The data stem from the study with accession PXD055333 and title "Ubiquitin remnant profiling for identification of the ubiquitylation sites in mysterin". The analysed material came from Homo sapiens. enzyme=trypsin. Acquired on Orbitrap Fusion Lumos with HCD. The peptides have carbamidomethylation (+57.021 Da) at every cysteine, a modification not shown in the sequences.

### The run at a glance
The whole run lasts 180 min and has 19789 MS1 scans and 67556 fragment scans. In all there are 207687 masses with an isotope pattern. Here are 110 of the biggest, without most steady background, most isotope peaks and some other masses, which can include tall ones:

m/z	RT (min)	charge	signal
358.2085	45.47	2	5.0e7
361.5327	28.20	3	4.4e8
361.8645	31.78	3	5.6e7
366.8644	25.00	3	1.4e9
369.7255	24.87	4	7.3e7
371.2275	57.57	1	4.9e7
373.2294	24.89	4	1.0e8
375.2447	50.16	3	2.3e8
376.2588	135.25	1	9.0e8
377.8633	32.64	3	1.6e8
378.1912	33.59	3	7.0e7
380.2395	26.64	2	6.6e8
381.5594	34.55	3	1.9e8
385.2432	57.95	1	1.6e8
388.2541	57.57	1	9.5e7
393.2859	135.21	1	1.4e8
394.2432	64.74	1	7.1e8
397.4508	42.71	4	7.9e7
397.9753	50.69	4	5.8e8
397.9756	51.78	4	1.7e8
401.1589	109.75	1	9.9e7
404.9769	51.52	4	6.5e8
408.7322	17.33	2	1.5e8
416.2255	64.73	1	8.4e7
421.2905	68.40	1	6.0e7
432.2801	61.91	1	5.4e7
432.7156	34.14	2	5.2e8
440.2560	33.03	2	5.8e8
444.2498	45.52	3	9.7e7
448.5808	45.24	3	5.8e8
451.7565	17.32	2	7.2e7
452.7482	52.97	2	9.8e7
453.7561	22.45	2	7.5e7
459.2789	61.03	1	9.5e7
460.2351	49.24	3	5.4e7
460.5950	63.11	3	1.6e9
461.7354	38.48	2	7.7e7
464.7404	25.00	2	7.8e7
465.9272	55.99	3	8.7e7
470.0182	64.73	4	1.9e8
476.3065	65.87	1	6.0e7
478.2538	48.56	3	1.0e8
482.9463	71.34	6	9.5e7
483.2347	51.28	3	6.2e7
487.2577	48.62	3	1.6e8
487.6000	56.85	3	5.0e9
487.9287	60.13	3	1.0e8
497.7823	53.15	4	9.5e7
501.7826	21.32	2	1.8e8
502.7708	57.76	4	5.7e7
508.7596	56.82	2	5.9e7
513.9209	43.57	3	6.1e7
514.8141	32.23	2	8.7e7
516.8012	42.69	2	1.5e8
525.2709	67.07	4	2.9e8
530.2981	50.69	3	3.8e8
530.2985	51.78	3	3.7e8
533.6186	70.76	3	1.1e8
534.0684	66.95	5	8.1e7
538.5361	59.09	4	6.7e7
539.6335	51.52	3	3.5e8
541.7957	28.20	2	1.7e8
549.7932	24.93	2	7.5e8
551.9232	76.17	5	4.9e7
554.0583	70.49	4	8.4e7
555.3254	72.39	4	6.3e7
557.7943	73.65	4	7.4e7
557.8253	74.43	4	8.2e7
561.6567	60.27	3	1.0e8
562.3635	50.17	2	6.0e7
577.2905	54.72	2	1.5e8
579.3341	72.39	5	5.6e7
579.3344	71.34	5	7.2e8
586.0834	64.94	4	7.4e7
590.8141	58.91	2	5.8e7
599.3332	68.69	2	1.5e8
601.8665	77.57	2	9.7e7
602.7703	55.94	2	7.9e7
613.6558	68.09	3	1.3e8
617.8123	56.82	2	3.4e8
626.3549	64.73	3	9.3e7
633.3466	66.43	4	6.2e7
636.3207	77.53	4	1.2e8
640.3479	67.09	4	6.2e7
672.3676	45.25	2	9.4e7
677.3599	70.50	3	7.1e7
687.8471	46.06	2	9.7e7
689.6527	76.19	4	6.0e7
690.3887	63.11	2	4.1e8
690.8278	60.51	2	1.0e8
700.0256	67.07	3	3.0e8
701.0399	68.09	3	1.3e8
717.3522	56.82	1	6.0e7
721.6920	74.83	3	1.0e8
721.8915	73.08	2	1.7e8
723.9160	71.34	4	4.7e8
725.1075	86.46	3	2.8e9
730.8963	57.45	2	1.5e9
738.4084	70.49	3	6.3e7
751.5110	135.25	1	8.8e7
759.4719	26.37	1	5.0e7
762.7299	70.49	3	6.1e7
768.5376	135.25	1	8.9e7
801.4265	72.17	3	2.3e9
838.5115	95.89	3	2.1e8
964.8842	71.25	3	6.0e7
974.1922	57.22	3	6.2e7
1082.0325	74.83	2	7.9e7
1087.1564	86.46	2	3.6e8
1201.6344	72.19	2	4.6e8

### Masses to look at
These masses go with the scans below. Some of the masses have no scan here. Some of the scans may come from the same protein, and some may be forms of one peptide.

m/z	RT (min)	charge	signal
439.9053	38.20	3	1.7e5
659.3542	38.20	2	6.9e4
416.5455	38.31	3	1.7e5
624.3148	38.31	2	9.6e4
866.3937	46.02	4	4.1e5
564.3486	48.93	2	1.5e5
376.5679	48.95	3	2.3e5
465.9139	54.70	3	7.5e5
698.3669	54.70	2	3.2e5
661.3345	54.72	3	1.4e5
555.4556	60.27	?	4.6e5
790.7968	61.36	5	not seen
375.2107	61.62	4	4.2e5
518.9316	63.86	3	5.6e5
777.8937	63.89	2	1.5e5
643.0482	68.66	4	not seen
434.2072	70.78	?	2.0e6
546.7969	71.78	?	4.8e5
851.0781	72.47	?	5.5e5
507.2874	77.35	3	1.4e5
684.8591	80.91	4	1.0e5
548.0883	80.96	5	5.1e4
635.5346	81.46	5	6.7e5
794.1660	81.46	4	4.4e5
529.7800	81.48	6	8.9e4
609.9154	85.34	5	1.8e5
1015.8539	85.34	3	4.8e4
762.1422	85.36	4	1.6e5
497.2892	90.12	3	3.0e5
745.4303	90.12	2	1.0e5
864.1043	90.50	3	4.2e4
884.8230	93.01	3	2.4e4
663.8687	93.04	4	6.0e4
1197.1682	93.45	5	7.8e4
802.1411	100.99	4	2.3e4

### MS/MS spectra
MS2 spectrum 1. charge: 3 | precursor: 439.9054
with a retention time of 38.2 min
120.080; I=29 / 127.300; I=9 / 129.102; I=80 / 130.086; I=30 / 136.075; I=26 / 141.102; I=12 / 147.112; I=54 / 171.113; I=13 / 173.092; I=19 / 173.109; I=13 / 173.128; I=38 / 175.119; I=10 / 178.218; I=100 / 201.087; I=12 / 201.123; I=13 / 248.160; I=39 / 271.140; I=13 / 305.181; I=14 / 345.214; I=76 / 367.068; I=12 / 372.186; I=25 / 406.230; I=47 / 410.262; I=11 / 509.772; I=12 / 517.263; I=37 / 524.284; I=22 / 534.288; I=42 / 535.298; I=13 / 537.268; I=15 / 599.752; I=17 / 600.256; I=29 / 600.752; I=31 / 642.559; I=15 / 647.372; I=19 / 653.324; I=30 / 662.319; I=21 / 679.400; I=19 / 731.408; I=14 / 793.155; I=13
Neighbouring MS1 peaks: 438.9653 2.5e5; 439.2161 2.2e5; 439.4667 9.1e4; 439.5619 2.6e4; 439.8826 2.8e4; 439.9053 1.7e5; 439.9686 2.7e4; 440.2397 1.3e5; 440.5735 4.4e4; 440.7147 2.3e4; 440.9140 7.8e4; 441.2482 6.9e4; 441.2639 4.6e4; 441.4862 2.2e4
Peak labels: 147.112 y1 +K; 305.181 y3 +SA; 406.230 y4 +T; 534.288 y5 +Q; 647.372 y6 +I; 201.087 b2 +EA; 129.102 y1-H2O; 130.086 y1-NH3; 201.123 y2-NH3; 517.263 y5-NH3; 524.284 b4-H2O; 653.324 b5-H2O; 173.092 a2
First choice: EAVK[+114.0429]EIQTSAK
How sure: near certain, 99%
Source protein: Cytoskeleton-associated protein 4 (CKAP4, Q07065)

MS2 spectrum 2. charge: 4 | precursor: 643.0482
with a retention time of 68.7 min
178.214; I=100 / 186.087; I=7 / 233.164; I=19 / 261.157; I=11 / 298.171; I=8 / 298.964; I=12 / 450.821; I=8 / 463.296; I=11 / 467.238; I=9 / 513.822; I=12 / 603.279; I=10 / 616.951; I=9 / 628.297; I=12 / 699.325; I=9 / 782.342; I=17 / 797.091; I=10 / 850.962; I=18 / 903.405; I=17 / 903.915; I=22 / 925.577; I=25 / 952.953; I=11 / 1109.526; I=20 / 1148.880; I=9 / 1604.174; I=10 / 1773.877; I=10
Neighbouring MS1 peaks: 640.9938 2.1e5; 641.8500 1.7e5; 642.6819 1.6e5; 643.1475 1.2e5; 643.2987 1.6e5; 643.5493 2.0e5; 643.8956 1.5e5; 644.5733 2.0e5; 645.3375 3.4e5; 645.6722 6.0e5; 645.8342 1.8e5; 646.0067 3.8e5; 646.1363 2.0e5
Peak labels: 699.325 y5; 1109.526 y9; 782.342 y13++; 903.405 y14++ +K[+114.0429]; 952.953 y15++ +V; 261.157 b2 +FL; 233.164 a2
First choice: FLGSMEVK[+114.0429]SDDHPDVVYETMR
How sure: very likely, 90%
Source protein: DCC-interacting protein 13-alpha (APPL1, Q9UKG1)

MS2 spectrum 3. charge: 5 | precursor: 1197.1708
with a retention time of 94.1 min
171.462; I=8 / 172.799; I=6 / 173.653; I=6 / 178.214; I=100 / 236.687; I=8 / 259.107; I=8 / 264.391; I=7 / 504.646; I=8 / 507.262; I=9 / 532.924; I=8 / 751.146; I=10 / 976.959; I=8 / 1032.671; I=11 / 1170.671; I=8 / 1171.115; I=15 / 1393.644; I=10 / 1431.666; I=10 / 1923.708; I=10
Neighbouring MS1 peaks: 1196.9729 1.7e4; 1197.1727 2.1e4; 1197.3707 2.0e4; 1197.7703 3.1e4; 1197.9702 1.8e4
Peak labels: no ion series assigned
First choice: unassigned

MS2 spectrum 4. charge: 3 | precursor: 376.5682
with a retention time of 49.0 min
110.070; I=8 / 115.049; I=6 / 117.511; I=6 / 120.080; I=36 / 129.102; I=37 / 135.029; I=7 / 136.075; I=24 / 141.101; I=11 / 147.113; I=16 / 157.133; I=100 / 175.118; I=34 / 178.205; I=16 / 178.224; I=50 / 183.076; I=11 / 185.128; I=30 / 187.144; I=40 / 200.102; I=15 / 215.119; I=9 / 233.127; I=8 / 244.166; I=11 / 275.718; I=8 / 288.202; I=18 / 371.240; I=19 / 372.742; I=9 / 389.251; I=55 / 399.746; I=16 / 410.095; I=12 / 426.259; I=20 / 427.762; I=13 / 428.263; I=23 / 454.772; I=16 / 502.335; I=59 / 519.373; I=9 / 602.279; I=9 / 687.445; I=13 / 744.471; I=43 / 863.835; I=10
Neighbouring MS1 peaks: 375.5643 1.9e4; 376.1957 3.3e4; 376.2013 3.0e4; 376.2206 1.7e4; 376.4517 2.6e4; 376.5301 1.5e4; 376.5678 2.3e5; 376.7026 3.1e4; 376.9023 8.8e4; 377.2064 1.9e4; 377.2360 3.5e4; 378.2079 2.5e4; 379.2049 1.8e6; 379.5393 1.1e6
Peak labels: 175.118 y1 +R; 288.202 y2 +I; 389.251 y3 +T; 502.335 y4 +L; 744.471 y5 +K[+114.0429]; 372.742 y5++; 185.128 b2 +AL; 371.240 y3-H2O; 427.762 y6-H2O++; 157.133 a2; 200.102 int AQ
First choice: ALAQK[+114.0429]LTIR
How sure: near certain, 99%
Source protein: Pachytene checkpoint protein 2 homolog (TRIP13, Q15645)

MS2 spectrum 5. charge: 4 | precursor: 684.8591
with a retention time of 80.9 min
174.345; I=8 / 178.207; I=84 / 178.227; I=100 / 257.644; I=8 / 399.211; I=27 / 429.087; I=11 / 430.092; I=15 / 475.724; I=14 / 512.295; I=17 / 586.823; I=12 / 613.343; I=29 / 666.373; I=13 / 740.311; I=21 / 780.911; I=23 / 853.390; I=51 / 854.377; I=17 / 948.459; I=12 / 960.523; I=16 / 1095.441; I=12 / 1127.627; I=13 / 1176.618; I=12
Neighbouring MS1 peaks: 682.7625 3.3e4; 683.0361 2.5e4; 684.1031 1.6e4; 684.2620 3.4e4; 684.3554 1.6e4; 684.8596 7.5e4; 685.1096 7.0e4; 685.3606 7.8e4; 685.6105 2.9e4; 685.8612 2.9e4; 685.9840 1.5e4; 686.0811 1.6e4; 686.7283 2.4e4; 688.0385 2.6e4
Peak labels: 399.211 y3 +HSR; 512.295 y4 +I; 613.343 y5 +T; 960.523 y8 +YIA; 780.911 y12++; 666.373 y16+++; 740.311 b6; 853.390 b7 +L; 475.724 b8++ +P; 1176.618 b10 +LL
First choice: DDMIHQLPLLTEK[+114.0429]QYIATIHSR
How sure: very likely, 90%
Source protein: Nuclear pore complex protein Nup205 (NUP205, Q92621)

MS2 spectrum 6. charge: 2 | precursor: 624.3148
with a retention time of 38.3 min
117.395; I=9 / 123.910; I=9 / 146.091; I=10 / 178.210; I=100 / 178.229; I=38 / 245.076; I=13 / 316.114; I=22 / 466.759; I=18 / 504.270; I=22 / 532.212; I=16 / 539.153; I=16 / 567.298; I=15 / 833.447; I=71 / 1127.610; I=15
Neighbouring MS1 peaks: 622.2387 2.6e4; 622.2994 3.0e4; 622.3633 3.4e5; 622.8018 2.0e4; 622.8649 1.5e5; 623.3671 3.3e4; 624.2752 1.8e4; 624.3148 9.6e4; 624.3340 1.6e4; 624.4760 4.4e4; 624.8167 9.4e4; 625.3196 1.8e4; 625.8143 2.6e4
Peak labels: 504.270 y4; 833.447 y6 +SK[+114.0429]; 466.759 y7++ +V; 245.076 b2 +ED; 316.114 b3 +A
First choice: EDAVSK[+114.0429]EVTR
How sure: very likely, 90%
Source protein: Translocon-associated protein subunit gamma (SSR3, Q9UNL2)

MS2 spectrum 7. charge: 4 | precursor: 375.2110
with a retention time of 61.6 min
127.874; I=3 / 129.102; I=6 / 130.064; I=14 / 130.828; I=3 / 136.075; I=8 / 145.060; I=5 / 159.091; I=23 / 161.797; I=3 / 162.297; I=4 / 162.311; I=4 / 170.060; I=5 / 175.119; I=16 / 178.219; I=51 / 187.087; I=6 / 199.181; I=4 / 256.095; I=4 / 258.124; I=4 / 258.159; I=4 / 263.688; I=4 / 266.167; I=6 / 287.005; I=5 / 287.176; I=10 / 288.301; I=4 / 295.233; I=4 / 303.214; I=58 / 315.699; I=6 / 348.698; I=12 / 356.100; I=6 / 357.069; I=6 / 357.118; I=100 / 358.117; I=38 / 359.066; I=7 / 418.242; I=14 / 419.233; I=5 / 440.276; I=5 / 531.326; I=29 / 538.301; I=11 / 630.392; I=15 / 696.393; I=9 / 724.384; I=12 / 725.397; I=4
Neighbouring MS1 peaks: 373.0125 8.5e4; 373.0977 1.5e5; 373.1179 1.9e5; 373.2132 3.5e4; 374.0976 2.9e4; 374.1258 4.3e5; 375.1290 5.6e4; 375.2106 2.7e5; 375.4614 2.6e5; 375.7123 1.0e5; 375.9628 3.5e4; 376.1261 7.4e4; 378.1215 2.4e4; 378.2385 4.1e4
Peak labels: no ion series assigned
First choice: not identified

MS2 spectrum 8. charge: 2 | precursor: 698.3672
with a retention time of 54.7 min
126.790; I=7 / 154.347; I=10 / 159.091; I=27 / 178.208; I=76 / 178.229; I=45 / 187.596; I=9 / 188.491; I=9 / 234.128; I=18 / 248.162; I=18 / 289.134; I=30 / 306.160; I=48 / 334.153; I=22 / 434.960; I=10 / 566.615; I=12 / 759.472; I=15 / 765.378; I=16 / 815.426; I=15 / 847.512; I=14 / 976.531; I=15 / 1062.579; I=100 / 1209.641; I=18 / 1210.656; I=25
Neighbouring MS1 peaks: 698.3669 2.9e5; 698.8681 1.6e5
Peak labels: 248.162 y2 +TK; 759.472 y6; 1062.579 y9 +SES; 1209.641 y10 +F; 334.153 b2 +WF; 306.160 a2; 159.091 Imm-W
First choice: WFSESGK[+114.0429]LVTK
How sure: very likely, 90%
Source protein: Pachytene checkpoint protein 2 homolog (TRIP13, Q15645)

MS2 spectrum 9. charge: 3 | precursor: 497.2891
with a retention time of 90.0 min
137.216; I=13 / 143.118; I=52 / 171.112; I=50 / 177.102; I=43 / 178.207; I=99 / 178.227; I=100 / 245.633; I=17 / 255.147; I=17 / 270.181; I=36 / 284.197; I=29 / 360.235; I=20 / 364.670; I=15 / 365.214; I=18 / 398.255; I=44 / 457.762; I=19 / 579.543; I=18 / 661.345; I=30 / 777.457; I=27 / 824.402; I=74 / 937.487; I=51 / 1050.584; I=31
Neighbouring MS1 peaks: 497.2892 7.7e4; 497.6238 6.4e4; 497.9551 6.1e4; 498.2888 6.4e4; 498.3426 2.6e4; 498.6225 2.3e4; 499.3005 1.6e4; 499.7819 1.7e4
Peak labels: 360.235 y3 +GKR; 661.345 y5 +WD; 824.402 y6 +Y; 937.487 y7 +L; 171.112 b2 +GL; 270.181 b3 +V; 143.118 a2; 284.197 int LVA
First choice: GLVAVLLYWDGKR
How sure: near certain, 99%
Source protein: Nuclear pore complex protein Nup205 (NUP205, Q92621)

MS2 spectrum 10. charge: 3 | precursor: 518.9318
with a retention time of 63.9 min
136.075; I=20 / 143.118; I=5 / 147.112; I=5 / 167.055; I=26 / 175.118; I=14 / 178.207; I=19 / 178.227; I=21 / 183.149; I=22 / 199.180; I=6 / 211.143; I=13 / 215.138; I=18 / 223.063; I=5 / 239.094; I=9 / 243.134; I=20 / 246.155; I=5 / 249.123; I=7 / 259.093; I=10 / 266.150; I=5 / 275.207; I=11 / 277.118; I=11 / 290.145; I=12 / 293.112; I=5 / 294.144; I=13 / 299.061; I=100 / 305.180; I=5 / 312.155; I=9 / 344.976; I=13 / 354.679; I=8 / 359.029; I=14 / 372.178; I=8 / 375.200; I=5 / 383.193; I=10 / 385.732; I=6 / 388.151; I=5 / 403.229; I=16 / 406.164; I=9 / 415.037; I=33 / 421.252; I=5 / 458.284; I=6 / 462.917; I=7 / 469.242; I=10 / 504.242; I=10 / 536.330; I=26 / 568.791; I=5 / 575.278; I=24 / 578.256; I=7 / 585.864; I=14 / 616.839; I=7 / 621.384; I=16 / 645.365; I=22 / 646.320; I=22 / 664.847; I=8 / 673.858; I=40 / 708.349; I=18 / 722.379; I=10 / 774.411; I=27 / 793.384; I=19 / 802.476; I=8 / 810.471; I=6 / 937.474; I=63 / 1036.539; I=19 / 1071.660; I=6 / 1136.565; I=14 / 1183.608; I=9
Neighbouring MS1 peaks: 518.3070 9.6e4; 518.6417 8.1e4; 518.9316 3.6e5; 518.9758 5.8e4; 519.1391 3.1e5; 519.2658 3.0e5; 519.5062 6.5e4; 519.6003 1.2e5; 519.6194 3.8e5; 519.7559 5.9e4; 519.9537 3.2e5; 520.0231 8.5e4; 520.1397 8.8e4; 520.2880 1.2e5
Peak labels: 175.118 y1 +R; 290.145 y2 +D; 403.229 y3 +L; 645.365 y4 +K[+114.0429]; 774.411 y5 +E; 937.474 y6 +Y; 469.242 y6++; 1036.539 y7 +V; 1183.608 y8 +F; 243.134 b2 +IE; 372.178 b3 +E; 215.138 a2; 136.075 Imm-Y
First choice: IEEFVYEK[+114.0429]LDR
How sure: near certain, 99%
Source protein: Endophilin-B1 (SH3GLB1, Q9Y371)

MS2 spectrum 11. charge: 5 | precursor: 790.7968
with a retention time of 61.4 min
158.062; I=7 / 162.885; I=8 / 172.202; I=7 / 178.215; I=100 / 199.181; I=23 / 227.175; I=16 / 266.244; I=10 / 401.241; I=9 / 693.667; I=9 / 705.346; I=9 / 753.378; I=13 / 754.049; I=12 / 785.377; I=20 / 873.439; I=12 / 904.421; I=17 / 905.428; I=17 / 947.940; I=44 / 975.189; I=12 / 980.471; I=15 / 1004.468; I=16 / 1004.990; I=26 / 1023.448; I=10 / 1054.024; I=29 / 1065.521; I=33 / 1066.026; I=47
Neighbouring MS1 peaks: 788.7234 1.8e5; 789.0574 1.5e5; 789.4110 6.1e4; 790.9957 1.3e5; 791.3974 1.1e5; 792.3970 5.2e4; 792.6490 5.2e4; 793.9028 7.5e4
Peak labels: 753.378 y13++; 904.421 y16++ +SSQ; 947.940 y17++ +S; 1004.468 y18++ +L; 1054.024 y19++ +V; 227.175 b2 +LI; 199.181 a2
First choice: LIAASSRPNQASSEGQFVVLSSSQSEESDLGEGGKK[+114.0429]R
How sure: long shot, 30%
Lower-ranked matches: LIAASSRPNQASSEGQFVVLSSSQSEESDLGEGGK[+114.0429]KR (long shot, 30%)
The site of the modification is ambiguous.
Source protein: DCC-interacting protein 13-alpha (APPL1, Q9UKG1), if the peptide is right

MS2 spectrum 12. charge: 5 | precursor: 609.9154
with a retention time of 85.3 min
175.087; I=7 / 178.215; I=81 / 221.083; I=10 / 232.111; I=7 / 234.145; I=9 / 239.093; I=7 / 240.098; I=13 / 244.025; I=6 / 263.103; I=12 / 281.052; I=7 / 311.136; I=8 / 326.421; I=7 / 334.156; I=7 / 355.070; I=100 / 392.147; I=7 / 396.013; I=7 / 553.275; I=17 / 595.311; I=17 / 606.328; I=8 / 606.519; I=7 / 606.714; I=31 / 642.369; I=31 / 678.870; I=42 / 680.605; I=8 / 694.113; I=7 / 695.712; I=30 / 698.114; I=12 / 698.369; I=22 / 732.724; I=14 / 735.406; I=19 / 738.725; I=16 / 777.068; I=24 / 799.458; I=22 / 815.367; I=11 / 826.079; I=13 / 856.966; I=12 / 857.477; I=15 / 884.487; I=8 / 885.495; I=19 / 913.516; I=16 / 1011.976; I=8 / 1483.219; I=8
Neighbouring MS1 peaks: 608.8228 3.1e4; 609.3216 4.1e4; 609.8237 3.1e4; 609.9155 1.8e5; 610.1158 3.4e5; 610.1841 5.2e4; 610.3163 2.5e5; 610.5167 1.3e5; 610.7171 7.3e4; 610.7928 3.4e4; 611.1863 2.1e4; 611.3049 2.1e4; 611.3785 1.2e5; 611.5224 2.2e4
Peak labels: 234.145 y2 +SK; 678.870 y12++; 735.406 y13++ +L; 799.458 y14++ +K; 856.966 y15++ +D; 913.516 y16++ +L; 642.369 y17+++ +V; 695.712 y18+++ +C; 738.725 y19+++ +E; 777.068 y20+++ +D; 826.079 y21+++ +F; 240.098 b2-NH3; 311.136 b3-NH3; 553.275 b4-NH3; 815.367 b6-NH3; 606.519 precursor-NH3^5; 392.147 int FDE
First choice: QQAK[+114.0429]FDECVLDKLGWVRPDLGELSK
How sure: very likely, 90%
Source protein: NADH dehydrogenase [ubiquinone] 1 alpha subcomplex subunit 8 (NDUFA8, P51970)

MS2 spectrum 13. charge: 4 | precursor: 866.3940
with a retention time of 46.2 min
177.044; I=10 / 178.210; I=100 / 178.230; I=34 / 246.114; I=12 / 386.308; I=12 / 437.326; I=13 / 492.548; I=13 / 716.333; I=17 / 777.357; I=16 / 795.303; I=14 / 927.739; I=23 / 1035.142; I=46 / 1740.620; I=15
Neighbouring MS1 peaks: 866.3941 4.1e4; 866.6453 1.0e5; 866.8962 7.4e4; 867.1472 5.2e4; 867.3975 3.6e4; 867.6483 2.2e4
Peak labels: no ion series assigned
First choice: no peptide assigned

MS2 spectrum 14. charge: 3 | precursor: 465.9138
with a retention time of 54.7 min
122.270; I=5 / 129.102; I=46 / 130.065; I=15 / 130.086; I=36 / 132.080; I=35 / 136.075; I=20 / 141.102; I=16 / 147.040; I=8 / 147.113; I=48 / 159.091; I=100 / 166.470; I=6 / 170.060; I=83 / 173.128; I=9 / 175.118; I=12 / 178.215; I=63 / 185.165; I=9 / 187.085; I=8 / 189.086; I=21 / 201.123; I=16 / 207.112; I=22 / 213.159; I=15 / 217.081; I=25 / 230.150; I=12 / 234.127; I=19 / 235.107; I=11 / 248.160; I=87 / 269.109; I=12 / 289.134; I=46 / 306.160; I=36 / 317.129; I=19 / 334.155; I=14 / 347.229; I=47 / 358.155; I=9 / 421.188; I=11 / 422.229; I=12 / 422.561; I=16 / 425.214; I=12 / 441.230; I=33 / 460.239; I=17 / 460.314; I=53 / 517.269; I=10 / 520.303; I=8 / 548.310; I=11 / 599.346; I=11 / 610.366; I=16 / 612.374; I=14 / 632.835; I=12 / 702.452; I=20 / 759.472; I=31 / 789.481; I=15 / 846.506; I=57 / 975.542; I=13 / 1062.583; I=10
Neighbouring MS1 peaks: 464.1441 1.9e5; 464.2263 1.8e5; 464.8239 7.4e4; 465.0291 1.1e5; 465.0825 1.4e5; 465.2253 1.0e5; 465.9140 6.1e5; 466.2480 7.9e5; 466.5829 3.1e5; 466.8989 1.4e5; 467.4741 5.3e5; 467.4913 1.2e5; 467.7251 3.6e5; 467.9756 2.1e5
The same neutral mass as scan 8, at another charge and at about the same time. The peaks in common include scan 8's b2, y2, y6 and y9.
Peak labels: 147.113 y1 +K; 248.160 y2 +T; 347.229 y3 +V; 460.314 y4 +L; 702.452 y5 +K[+114.0429]; 759.472 y6 +G; 846.506 y7 +S; 975.542 y8 +E; 1062.583 y9 +S; 334.155 b2 +WF; 421.188 b3 +S; 129.102 y1-H2O; 130.086 y1-NH3; 230.150 y2-H2O; 306.160 a2; 460.239 precursor-NH3+++; 173.128 int VT-CO; 185.165 int LV-CO; 189.086 int SE-CO; 201.123 int VT; 207.112 int FS-CO; 213.159 int LV; 217.081 int SE; 235.107 int FS; 159.091 Imm-W
First choice: WFSESGK[+114.0429]LVTK
How sure: near certain, 99%
Source protein: Pachytene checkpoint protein 2 homolog (TRIP13, Q15645)

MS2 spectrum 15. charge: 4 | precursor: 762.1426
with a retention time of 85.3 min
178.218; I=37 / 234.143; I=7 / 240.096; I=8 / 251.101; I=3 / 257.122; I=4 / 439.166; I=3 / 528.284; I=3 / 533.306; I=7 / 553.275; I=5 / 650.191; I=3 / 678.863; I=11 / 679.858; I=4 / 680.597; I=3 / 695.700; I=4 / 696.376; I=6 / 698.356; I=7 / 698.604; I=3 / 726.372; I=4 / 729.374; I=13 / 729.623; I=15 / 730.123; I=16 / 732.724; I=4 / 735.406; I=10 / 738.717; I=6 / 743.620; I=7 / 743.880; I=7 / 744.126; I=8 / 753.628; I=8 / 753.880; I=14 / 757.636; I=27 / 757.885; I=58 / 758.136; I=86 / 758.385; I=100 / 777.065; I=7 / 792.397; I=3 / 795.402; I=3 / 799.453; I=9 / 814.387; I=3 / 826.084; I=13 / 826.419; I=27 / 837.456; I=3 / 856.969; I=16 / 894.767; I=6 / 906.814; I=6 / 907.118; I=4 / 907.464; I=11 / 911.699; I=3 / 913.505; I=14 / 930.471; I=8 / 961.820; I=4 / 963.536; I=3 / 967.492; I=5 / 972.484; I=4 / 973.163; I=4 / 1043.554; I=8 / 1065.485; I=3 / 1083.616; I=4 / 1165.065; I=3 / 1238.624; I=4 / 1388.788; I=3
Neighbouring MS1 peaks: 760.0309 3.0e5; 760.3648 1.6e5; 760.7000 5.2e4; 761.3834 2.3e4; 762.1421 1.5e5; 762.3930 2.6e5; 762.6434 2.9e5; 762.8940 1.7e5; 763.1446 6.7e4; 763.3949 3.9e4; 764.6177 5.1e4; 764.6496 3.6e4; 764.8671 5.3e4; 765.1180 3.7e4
The same neutral mass as scan 12, in a different charge state and at about the same time. The peaks in common include scan 12's y13++, y14++, y15++, y16++, y18+++, y19+++, y20+++ and y21+++.
Peak labels: 234.143 y2 +SK; 678.863 y12++; 735.406 y13++ +L; 799.453 y14++ +K; 533.306 y14+++; 856.969 y15++ +D; 913.505 y16++ +L; 695.700 y18+++ +CV; 738.717 y19+++ +E; 777.065 y20+++ +D; 1238.624 y21++ +F; 826.084 y21+++; 906.814 y22+++ +K[+114.0429]; 930.471 y23+++ +A; 973.163 y24+++ +Q; 730.123 y24++++; 257.122 b2 +QQ; 240.096 b2-NH3; 553.275 b4-NH3; 814.387 b6-H2O; 757.636 precursor-H2O++++; 757.885 precursor-NH3++++; 758.136 precursor-NH3++++ isotope; 758.385 precursor-NH3++++ 2nd isotope; 826.419 y21+++ isotope
First choice: QQAK[+114.0429]FDECVLDKLGWVRPDLGELSK
How sure: near certain, 99%
Source protein: NADH dehydrogenase [ubiquinone] 1 alpha subcomplex subunit 8 (NDUFA8, P51970)

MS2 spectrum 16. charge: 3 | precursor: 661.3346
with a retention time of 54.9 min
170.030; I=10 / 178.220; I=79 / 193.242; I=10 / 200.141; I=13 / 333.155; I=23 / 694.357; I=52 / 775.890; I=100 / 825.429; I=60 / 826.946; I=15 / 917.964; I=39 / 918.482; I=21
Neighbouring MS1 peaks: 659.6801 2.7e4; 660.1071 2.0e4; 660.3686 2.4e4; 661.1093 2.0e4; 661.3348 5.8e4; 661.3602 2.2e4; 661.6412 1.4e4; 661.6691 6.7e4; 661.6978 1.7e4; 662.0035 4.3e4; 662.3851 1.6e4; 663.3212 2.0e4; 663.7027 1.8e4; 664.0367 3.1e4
Peak labels: 694.357 y11++; 775.890 y12++ +Y; 825.429 y13++ +V; 917.964 y15++ +GQ; 333.155 b3 +FGQ
First choice: FGQVYTEAK[+114.0429]RPPGFDR
How sure: very likely, 90%
Source protein: Dolichyl-diphosphooligosaccharide--protein glycosyltransferase subunit STT3A (STT3A, P46977)

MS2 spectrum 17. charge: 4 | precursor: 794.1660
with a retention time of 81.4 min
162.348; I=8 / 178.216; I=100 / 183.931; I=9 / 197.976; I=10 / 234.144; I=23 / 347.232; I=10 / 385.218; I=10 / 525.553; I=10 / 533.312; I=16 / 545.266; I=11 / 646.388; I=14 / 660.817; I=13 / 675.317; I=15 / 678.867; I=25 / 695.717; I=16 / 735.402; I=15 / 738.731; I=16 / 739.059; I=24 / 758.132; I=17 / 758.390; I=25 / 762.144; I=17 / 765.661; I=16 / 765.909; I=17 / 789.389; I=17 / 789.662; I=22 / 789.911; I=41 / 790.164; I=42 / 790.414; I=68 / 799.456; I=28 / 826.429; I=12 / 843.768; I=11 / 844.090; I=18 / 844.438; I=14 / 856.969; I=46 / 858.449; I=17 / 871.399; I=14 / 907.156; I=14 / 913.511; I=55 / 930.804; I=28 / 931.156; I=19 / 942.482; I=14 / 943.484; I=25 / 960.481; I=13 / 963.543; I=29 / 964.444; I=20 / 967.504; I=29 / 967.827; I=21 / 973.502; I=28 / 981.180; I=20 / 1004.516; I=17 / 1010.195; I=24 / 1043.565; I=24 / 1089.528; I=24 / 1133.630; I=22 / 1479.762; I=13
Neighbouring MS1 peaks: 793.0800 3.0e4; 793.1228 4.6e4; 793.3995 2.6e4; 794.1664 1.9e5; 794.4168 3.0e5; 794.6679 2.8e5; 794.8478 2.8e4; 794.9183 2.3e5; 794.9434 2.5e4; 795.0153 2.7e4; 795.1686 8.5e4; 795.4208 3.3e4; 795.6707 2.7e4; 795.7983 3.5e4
Against scan 15, the neutral mass is about 128.09 Da heavier. Shared peaks include that scan's y2, y12++, y13++, y14++, y14+++, y15++, y16++ and y19+++. Moved by the same mass, divided by the ion's charge: that scan's b2 to 385.218 (b3 here), y24++++ to 762.144 (y25++++ here).
Peak labels: 234.144 y2 +SK; 347.232 y3 +L; 646.388 y6 +LGE; 858.449 y8 +PD; 678.867 y12++; 735.402 y13++ +L; 799.456 y14++ +K; 533.312 y14+++; 856.969 y15++ +D; 913.511 y16++ +L; 695.717 y18+++ +CV; 738.731 y19+++ +E; 762.144 y25++++; 385.218 b3 +KQQ; 960.481 b7; 1089.528 b8 +E; 545.266 b8++; 942.482 b7-H2O; 789.662 precursor-H2O++++; 789.911 precursor-NH3++++; 739.059 y19+++ isotope; 790.164 precursor-NH3++++ isotope; 790.414 precursor-NH3++++ 2nd isotope
First choice: KQQAK[+114.0429]FDECVLDKLGWVRPDLGELSK
How sure: very likely, 85%
Source protein: NADH dehydrogenase [ubiquinone] 1 alpha subcomplex subunit 8 (NDUFA8, P51970)

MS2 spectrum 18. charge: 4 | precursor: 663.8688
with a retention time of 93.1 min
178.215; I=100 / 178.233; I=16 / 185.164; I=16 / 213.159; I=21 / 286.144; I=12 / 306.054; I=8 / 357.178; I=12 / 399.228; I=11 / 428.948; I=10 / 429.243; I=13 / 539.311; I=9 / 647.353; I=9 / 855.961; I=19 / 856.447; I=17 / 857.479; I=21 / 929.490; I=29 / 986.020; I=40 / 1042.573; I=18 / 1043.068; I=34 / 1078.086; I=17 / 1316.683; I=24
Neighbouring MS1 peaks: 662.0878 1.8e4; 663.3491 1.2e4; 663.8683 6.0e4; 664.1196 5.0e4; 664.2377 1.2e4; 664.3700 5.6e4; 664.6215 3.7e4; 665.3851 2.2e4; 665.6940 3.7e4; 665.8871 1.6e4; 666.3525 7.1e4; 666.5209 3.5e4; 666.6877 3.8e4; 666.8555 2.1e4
Peak labels: 647.353 y4; 857.479 y6 +PI; 429.243 y6++; 1316.683 y10; 855.961 y14++; 929.490 y15++ +F; 986.020 y16++ +I; 1042.573 y17++ +I; 1078.086 y18++ +A; 213.159 b2 +VL; 399.228 b4 +AD; 185.164 a2; 357.178 int ADVA; 1043.068 y17++ isotope
First choice: VLADVAIIFSGLHPTNFPIEK[+114.0429]TR
How sure: very likely, 90%
Source protein: RNA polymerase II subunit A C-terminal domain phosphatase (CTDP1, Q9Y5B0)

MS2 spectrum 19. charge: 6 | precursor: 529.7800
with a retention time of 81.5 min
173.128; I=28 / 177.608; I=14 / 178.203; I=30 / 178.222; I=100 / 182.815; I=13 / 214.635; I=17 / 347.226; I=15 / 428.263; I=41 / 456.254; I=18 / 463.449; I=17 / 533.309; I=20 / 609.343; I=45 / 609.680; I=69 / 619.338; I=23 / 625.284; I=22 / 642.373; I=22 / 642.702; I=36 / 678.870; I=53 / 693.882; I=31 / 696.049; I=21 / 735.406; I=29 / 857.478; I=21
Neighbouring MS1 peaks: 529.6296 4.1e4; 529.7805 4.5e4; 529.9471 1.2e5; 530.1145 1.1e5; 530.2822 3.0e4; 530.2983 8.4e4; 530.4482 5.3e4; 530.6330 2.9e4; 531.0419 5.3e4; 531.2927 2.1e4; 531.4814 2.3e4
Same neutral mass as scan 17, in a different charge state and at about the same time. Recurring here: scan 17's y3, y12++, y13++ and y14+++.
Peak labels: 347.226 y3 +LSK; 678.870 y12++; 735.406 y13++ +L; 533.309 y14+++ +K; 609.343 y16+++ +LD; 642.373 y17+++ +V; 456.254 b4; 625.284 b9++; 428.263 a4; 609.680 y16+++ isotope; 642.702 y17+++ isotope
First choice: KQQAK[+114.0429]FDECVLDKLGWVRPDLGELSK
How sure: toss-up, 55%
Lower-ranked matches: K[+114.0429]QQAKFDECVLDKLGWVRPDLGELSK (long shot, 20%); KQQAKFDECVLDK[+114.0429]LGWVRPDLGELSK (long shot, 10%)
The site of the modification is ambiguous.
Source protein: NADH dehydrogenase [ubiquinone] 1 alpha subcomplex subunit 8 (NDUFA8, P51970)

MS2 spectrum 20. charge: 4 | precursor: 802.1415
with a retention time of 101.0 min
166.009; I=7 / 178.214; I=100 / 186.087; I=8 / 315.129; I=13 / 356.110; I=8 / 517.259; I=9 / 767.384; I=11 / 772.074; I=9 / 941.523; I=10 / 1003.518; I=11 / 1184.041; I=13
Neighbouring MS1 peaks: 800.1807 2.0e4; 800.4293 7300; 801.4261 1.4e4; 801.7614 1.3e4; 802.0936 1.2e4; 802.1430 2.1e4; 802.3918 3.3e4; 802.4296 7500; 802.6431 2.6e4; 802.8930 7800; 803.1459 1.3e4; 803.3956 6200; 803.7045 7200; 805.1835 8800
Peak labels: 767.384 y12++; 186.087 b2 +NA; 315.129 b3 +E; 1184.041 b20++
First choice: NAEIGNK[+114.0429]DFELDVLEEAYTTEHWLVR
How sure: toss-up, 60%
Source protein: Dolichyl-diphosphooligosaccharide--protein glycosyltransferase subunit STT3A (STT3A, P46977), if the peptide is right

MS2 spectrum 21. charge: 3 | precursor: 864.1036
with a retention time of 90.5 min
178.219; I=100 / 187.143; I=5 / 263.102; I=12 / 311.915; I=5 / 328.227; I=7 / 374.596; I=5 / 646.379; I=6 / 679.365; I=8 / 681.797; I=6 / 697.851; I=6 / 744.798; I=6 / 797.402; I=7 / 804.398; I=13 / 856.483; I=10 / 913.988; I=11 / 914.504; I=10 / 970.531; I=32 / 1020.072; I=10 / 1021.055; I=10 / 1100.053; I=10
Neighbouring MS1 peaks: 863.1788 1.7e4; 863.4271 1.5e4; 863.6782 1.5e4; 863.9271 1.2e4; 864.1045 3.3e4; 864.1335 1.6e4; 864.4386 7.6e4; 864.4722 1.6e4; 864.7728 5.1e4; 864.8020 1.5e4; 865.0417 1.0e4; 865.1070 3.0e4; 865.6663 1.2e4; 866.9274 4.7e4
Peak labels: 646.379 y6; 856.483 y14++; 913.988 y15++ +D; 970.531 y16++ +L; 1020.072 y17++ +V; 263.102 b2 +FD
First choice: FDECVLDK[+114.0429]LGWVRPDLGELSK
How sure: very likely, 90%
Source protein: NADH dehydrogenase [ubiquinone] 1 alpha subcomplex subunit 8 (NDUFA8, P51970)

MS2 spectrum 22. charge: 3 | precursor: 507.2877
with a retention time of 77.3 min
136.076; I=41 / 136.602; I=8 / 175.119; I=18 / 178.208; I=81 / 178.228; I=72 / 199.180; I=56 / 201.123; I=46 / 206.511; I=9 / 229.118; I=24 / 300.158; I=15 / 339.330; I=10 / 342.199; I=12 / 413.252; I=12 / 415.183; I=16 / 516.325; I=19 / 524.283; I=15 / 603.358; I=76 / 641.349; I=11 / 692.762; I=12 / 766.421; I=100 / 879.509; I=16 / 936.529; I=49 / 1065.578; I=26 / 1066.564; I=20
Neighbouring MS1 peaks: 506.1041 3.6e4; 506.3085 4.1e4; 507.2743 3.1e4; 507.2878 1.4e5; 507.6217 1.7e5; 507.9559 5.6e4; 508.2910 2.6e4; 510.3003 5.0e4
Peak labels: 175.119 y1 +R; 516.325 y3 +K[+114.0429]V; 603.358 y4 +S; 766.421 y5 +Y; 879.509 y6 +L; 936.529 y7 +G; 1065.578 y8 +E; 342.199 b3 +LLD; 641.349 b6 +IEG; 524.283 y8-H2O++; 199.180 a2; 201.123 int LD-CO; 229.118 int LD; 300.158 int IEG; 415.183 int DIEG; 136.076 Imm-Y
First choice: LLDIEGLYSK[+114.0429]VR
How sure: near certain, 98%
Source protein: Nuclear pore complex protein Nup205 (NUP205, Q92621)

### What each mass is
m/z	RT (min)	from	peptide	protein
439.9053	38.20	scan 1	EAVK[+114.0429]EIQTSAK	CKAP4
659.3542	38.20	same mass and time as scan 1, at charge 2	EAVK[+114.0429]EIQTSAK	CKAP4
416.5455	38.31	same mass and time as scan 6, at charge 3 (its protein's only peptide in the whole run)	EDAVSK[+114.0429]EVTR	SSR3 (rests on one peptide)
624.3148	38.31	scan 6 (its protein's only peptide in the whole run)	EDAVSK[+114.0429]EVTR	SSR3 (rests on one peptide)
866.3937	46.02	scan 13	not assigned	-
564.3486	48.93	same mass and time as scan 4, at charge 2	ALAQK[+114.0429]LTIR	TRIP13
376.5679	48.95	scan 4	ALAQK[+114.0429]LTIR	TRIP13
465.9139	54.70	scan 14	WFSESGK[+114.0429]LVTK	TRIP13
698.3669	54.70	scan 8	WFSESGK[+114.0429]LVTK	TRIP13
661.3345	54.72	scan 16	FGQVYTEAK[+114.0429]RPPGFDR	STT3A
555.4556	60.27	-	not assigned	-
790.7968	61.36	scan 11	LIAASSRPNQASSEGQFVVLSSSQSEESDLGEGGKK[+114.0429]R (only a guess)	APPL1, if the peptide is right
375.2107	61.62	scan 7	not assigned	-
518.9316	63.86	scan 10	IEEFVYEK[+114.0429]LDR	SH3GLB1
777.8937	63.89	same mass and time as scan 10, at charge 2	IEEFVYEK[+114.0429]LDR	SH3GLB1
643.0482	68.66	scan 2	FLGSMEVK[+114.0429]SDDHPDVVYETMR	APPL1
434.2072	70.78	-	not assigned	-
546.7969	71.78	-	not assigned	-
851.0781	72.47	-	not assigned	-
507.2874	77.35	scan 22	LLDIEGLYSK[+114.0429]VR	NUP205
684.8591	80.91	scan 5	DDMIHQLPLLTEK[+114.0429]QYIATIHSR	NUP205
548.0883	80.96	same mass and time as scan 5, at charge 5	DDMIHQLPLLTEK[+114.0429]QYIATIHSR	NUP205
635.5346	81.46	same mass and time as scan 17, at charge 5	KQQAK[+114.0429]FDECVLDKLGWVRPDLGELSK	NDUFA8
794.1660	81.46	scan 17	KQQAK[+114.0429]FDECVLDKLGWVRPDLGELSK	NDUFA8
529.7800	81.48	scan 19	KQQAK[+114.0429]FDECVLDKLGWVRPDLGELSK (site uncertain)	NDUFA8
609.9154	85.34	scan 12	QQAK[+114.0429]FDECVLDKLGWVRPDLGELSK	NDUFA8
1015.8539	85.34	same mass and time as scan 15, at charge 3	QQAK[+114.0429]FDECVLDKLGWVRPDLGELSK	NDUFA8
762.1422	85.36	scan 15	QQAK[+114.0429]FDECVLDKLGWVRPDLGELSK	NDUFA8
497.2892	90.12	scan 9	GLVAVLLYWDGKR	NUP205
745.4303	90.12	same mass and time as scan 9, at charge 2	GLVAVLLYWDGKR	NUP205
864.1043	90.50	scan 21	FDECVLDK[+114.0429]LGWVRPDLGELSK	NDUFA8
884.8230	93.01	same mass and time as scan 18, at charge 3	VLADVAIIFSGLHPTNFPIEK[+114.0429]TR	CTDP1
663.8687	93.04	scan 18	VLADVAIIFSGLHPTNFPIEK[+114.0429]TR	CTDP1
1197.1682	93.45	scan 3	not assigned	-
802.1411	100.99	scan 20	NAEIGNK[+114.0429]DFELDVLEEAYTTEHWLVR (uncertain)	STT3A, if the peptide is right

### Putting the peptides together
- Scans 4, 8 and 14: 2 peptides of Pachytene checkpoint protein 2 homolog (TRIP13, Q15645). These scans cover residues 191-199 and 221-231 of its 432 residues.
- Scans 5, 9 and 22: 3 peptides of Nuclear pore complex protein Nup205 (NUP205, Q92621). These scans cover residues 128-140, 292-313 and 1979-1990 of its 2012 residues.
- Scans 12, 15, 17, 19 and 21: 3 peptides of NADH dehydrogenase [ubiquinone] 1 alpha subcomplex subunit 8 (NDUFA8, P51970). These scans cover residues 102-127 of its 172 residues.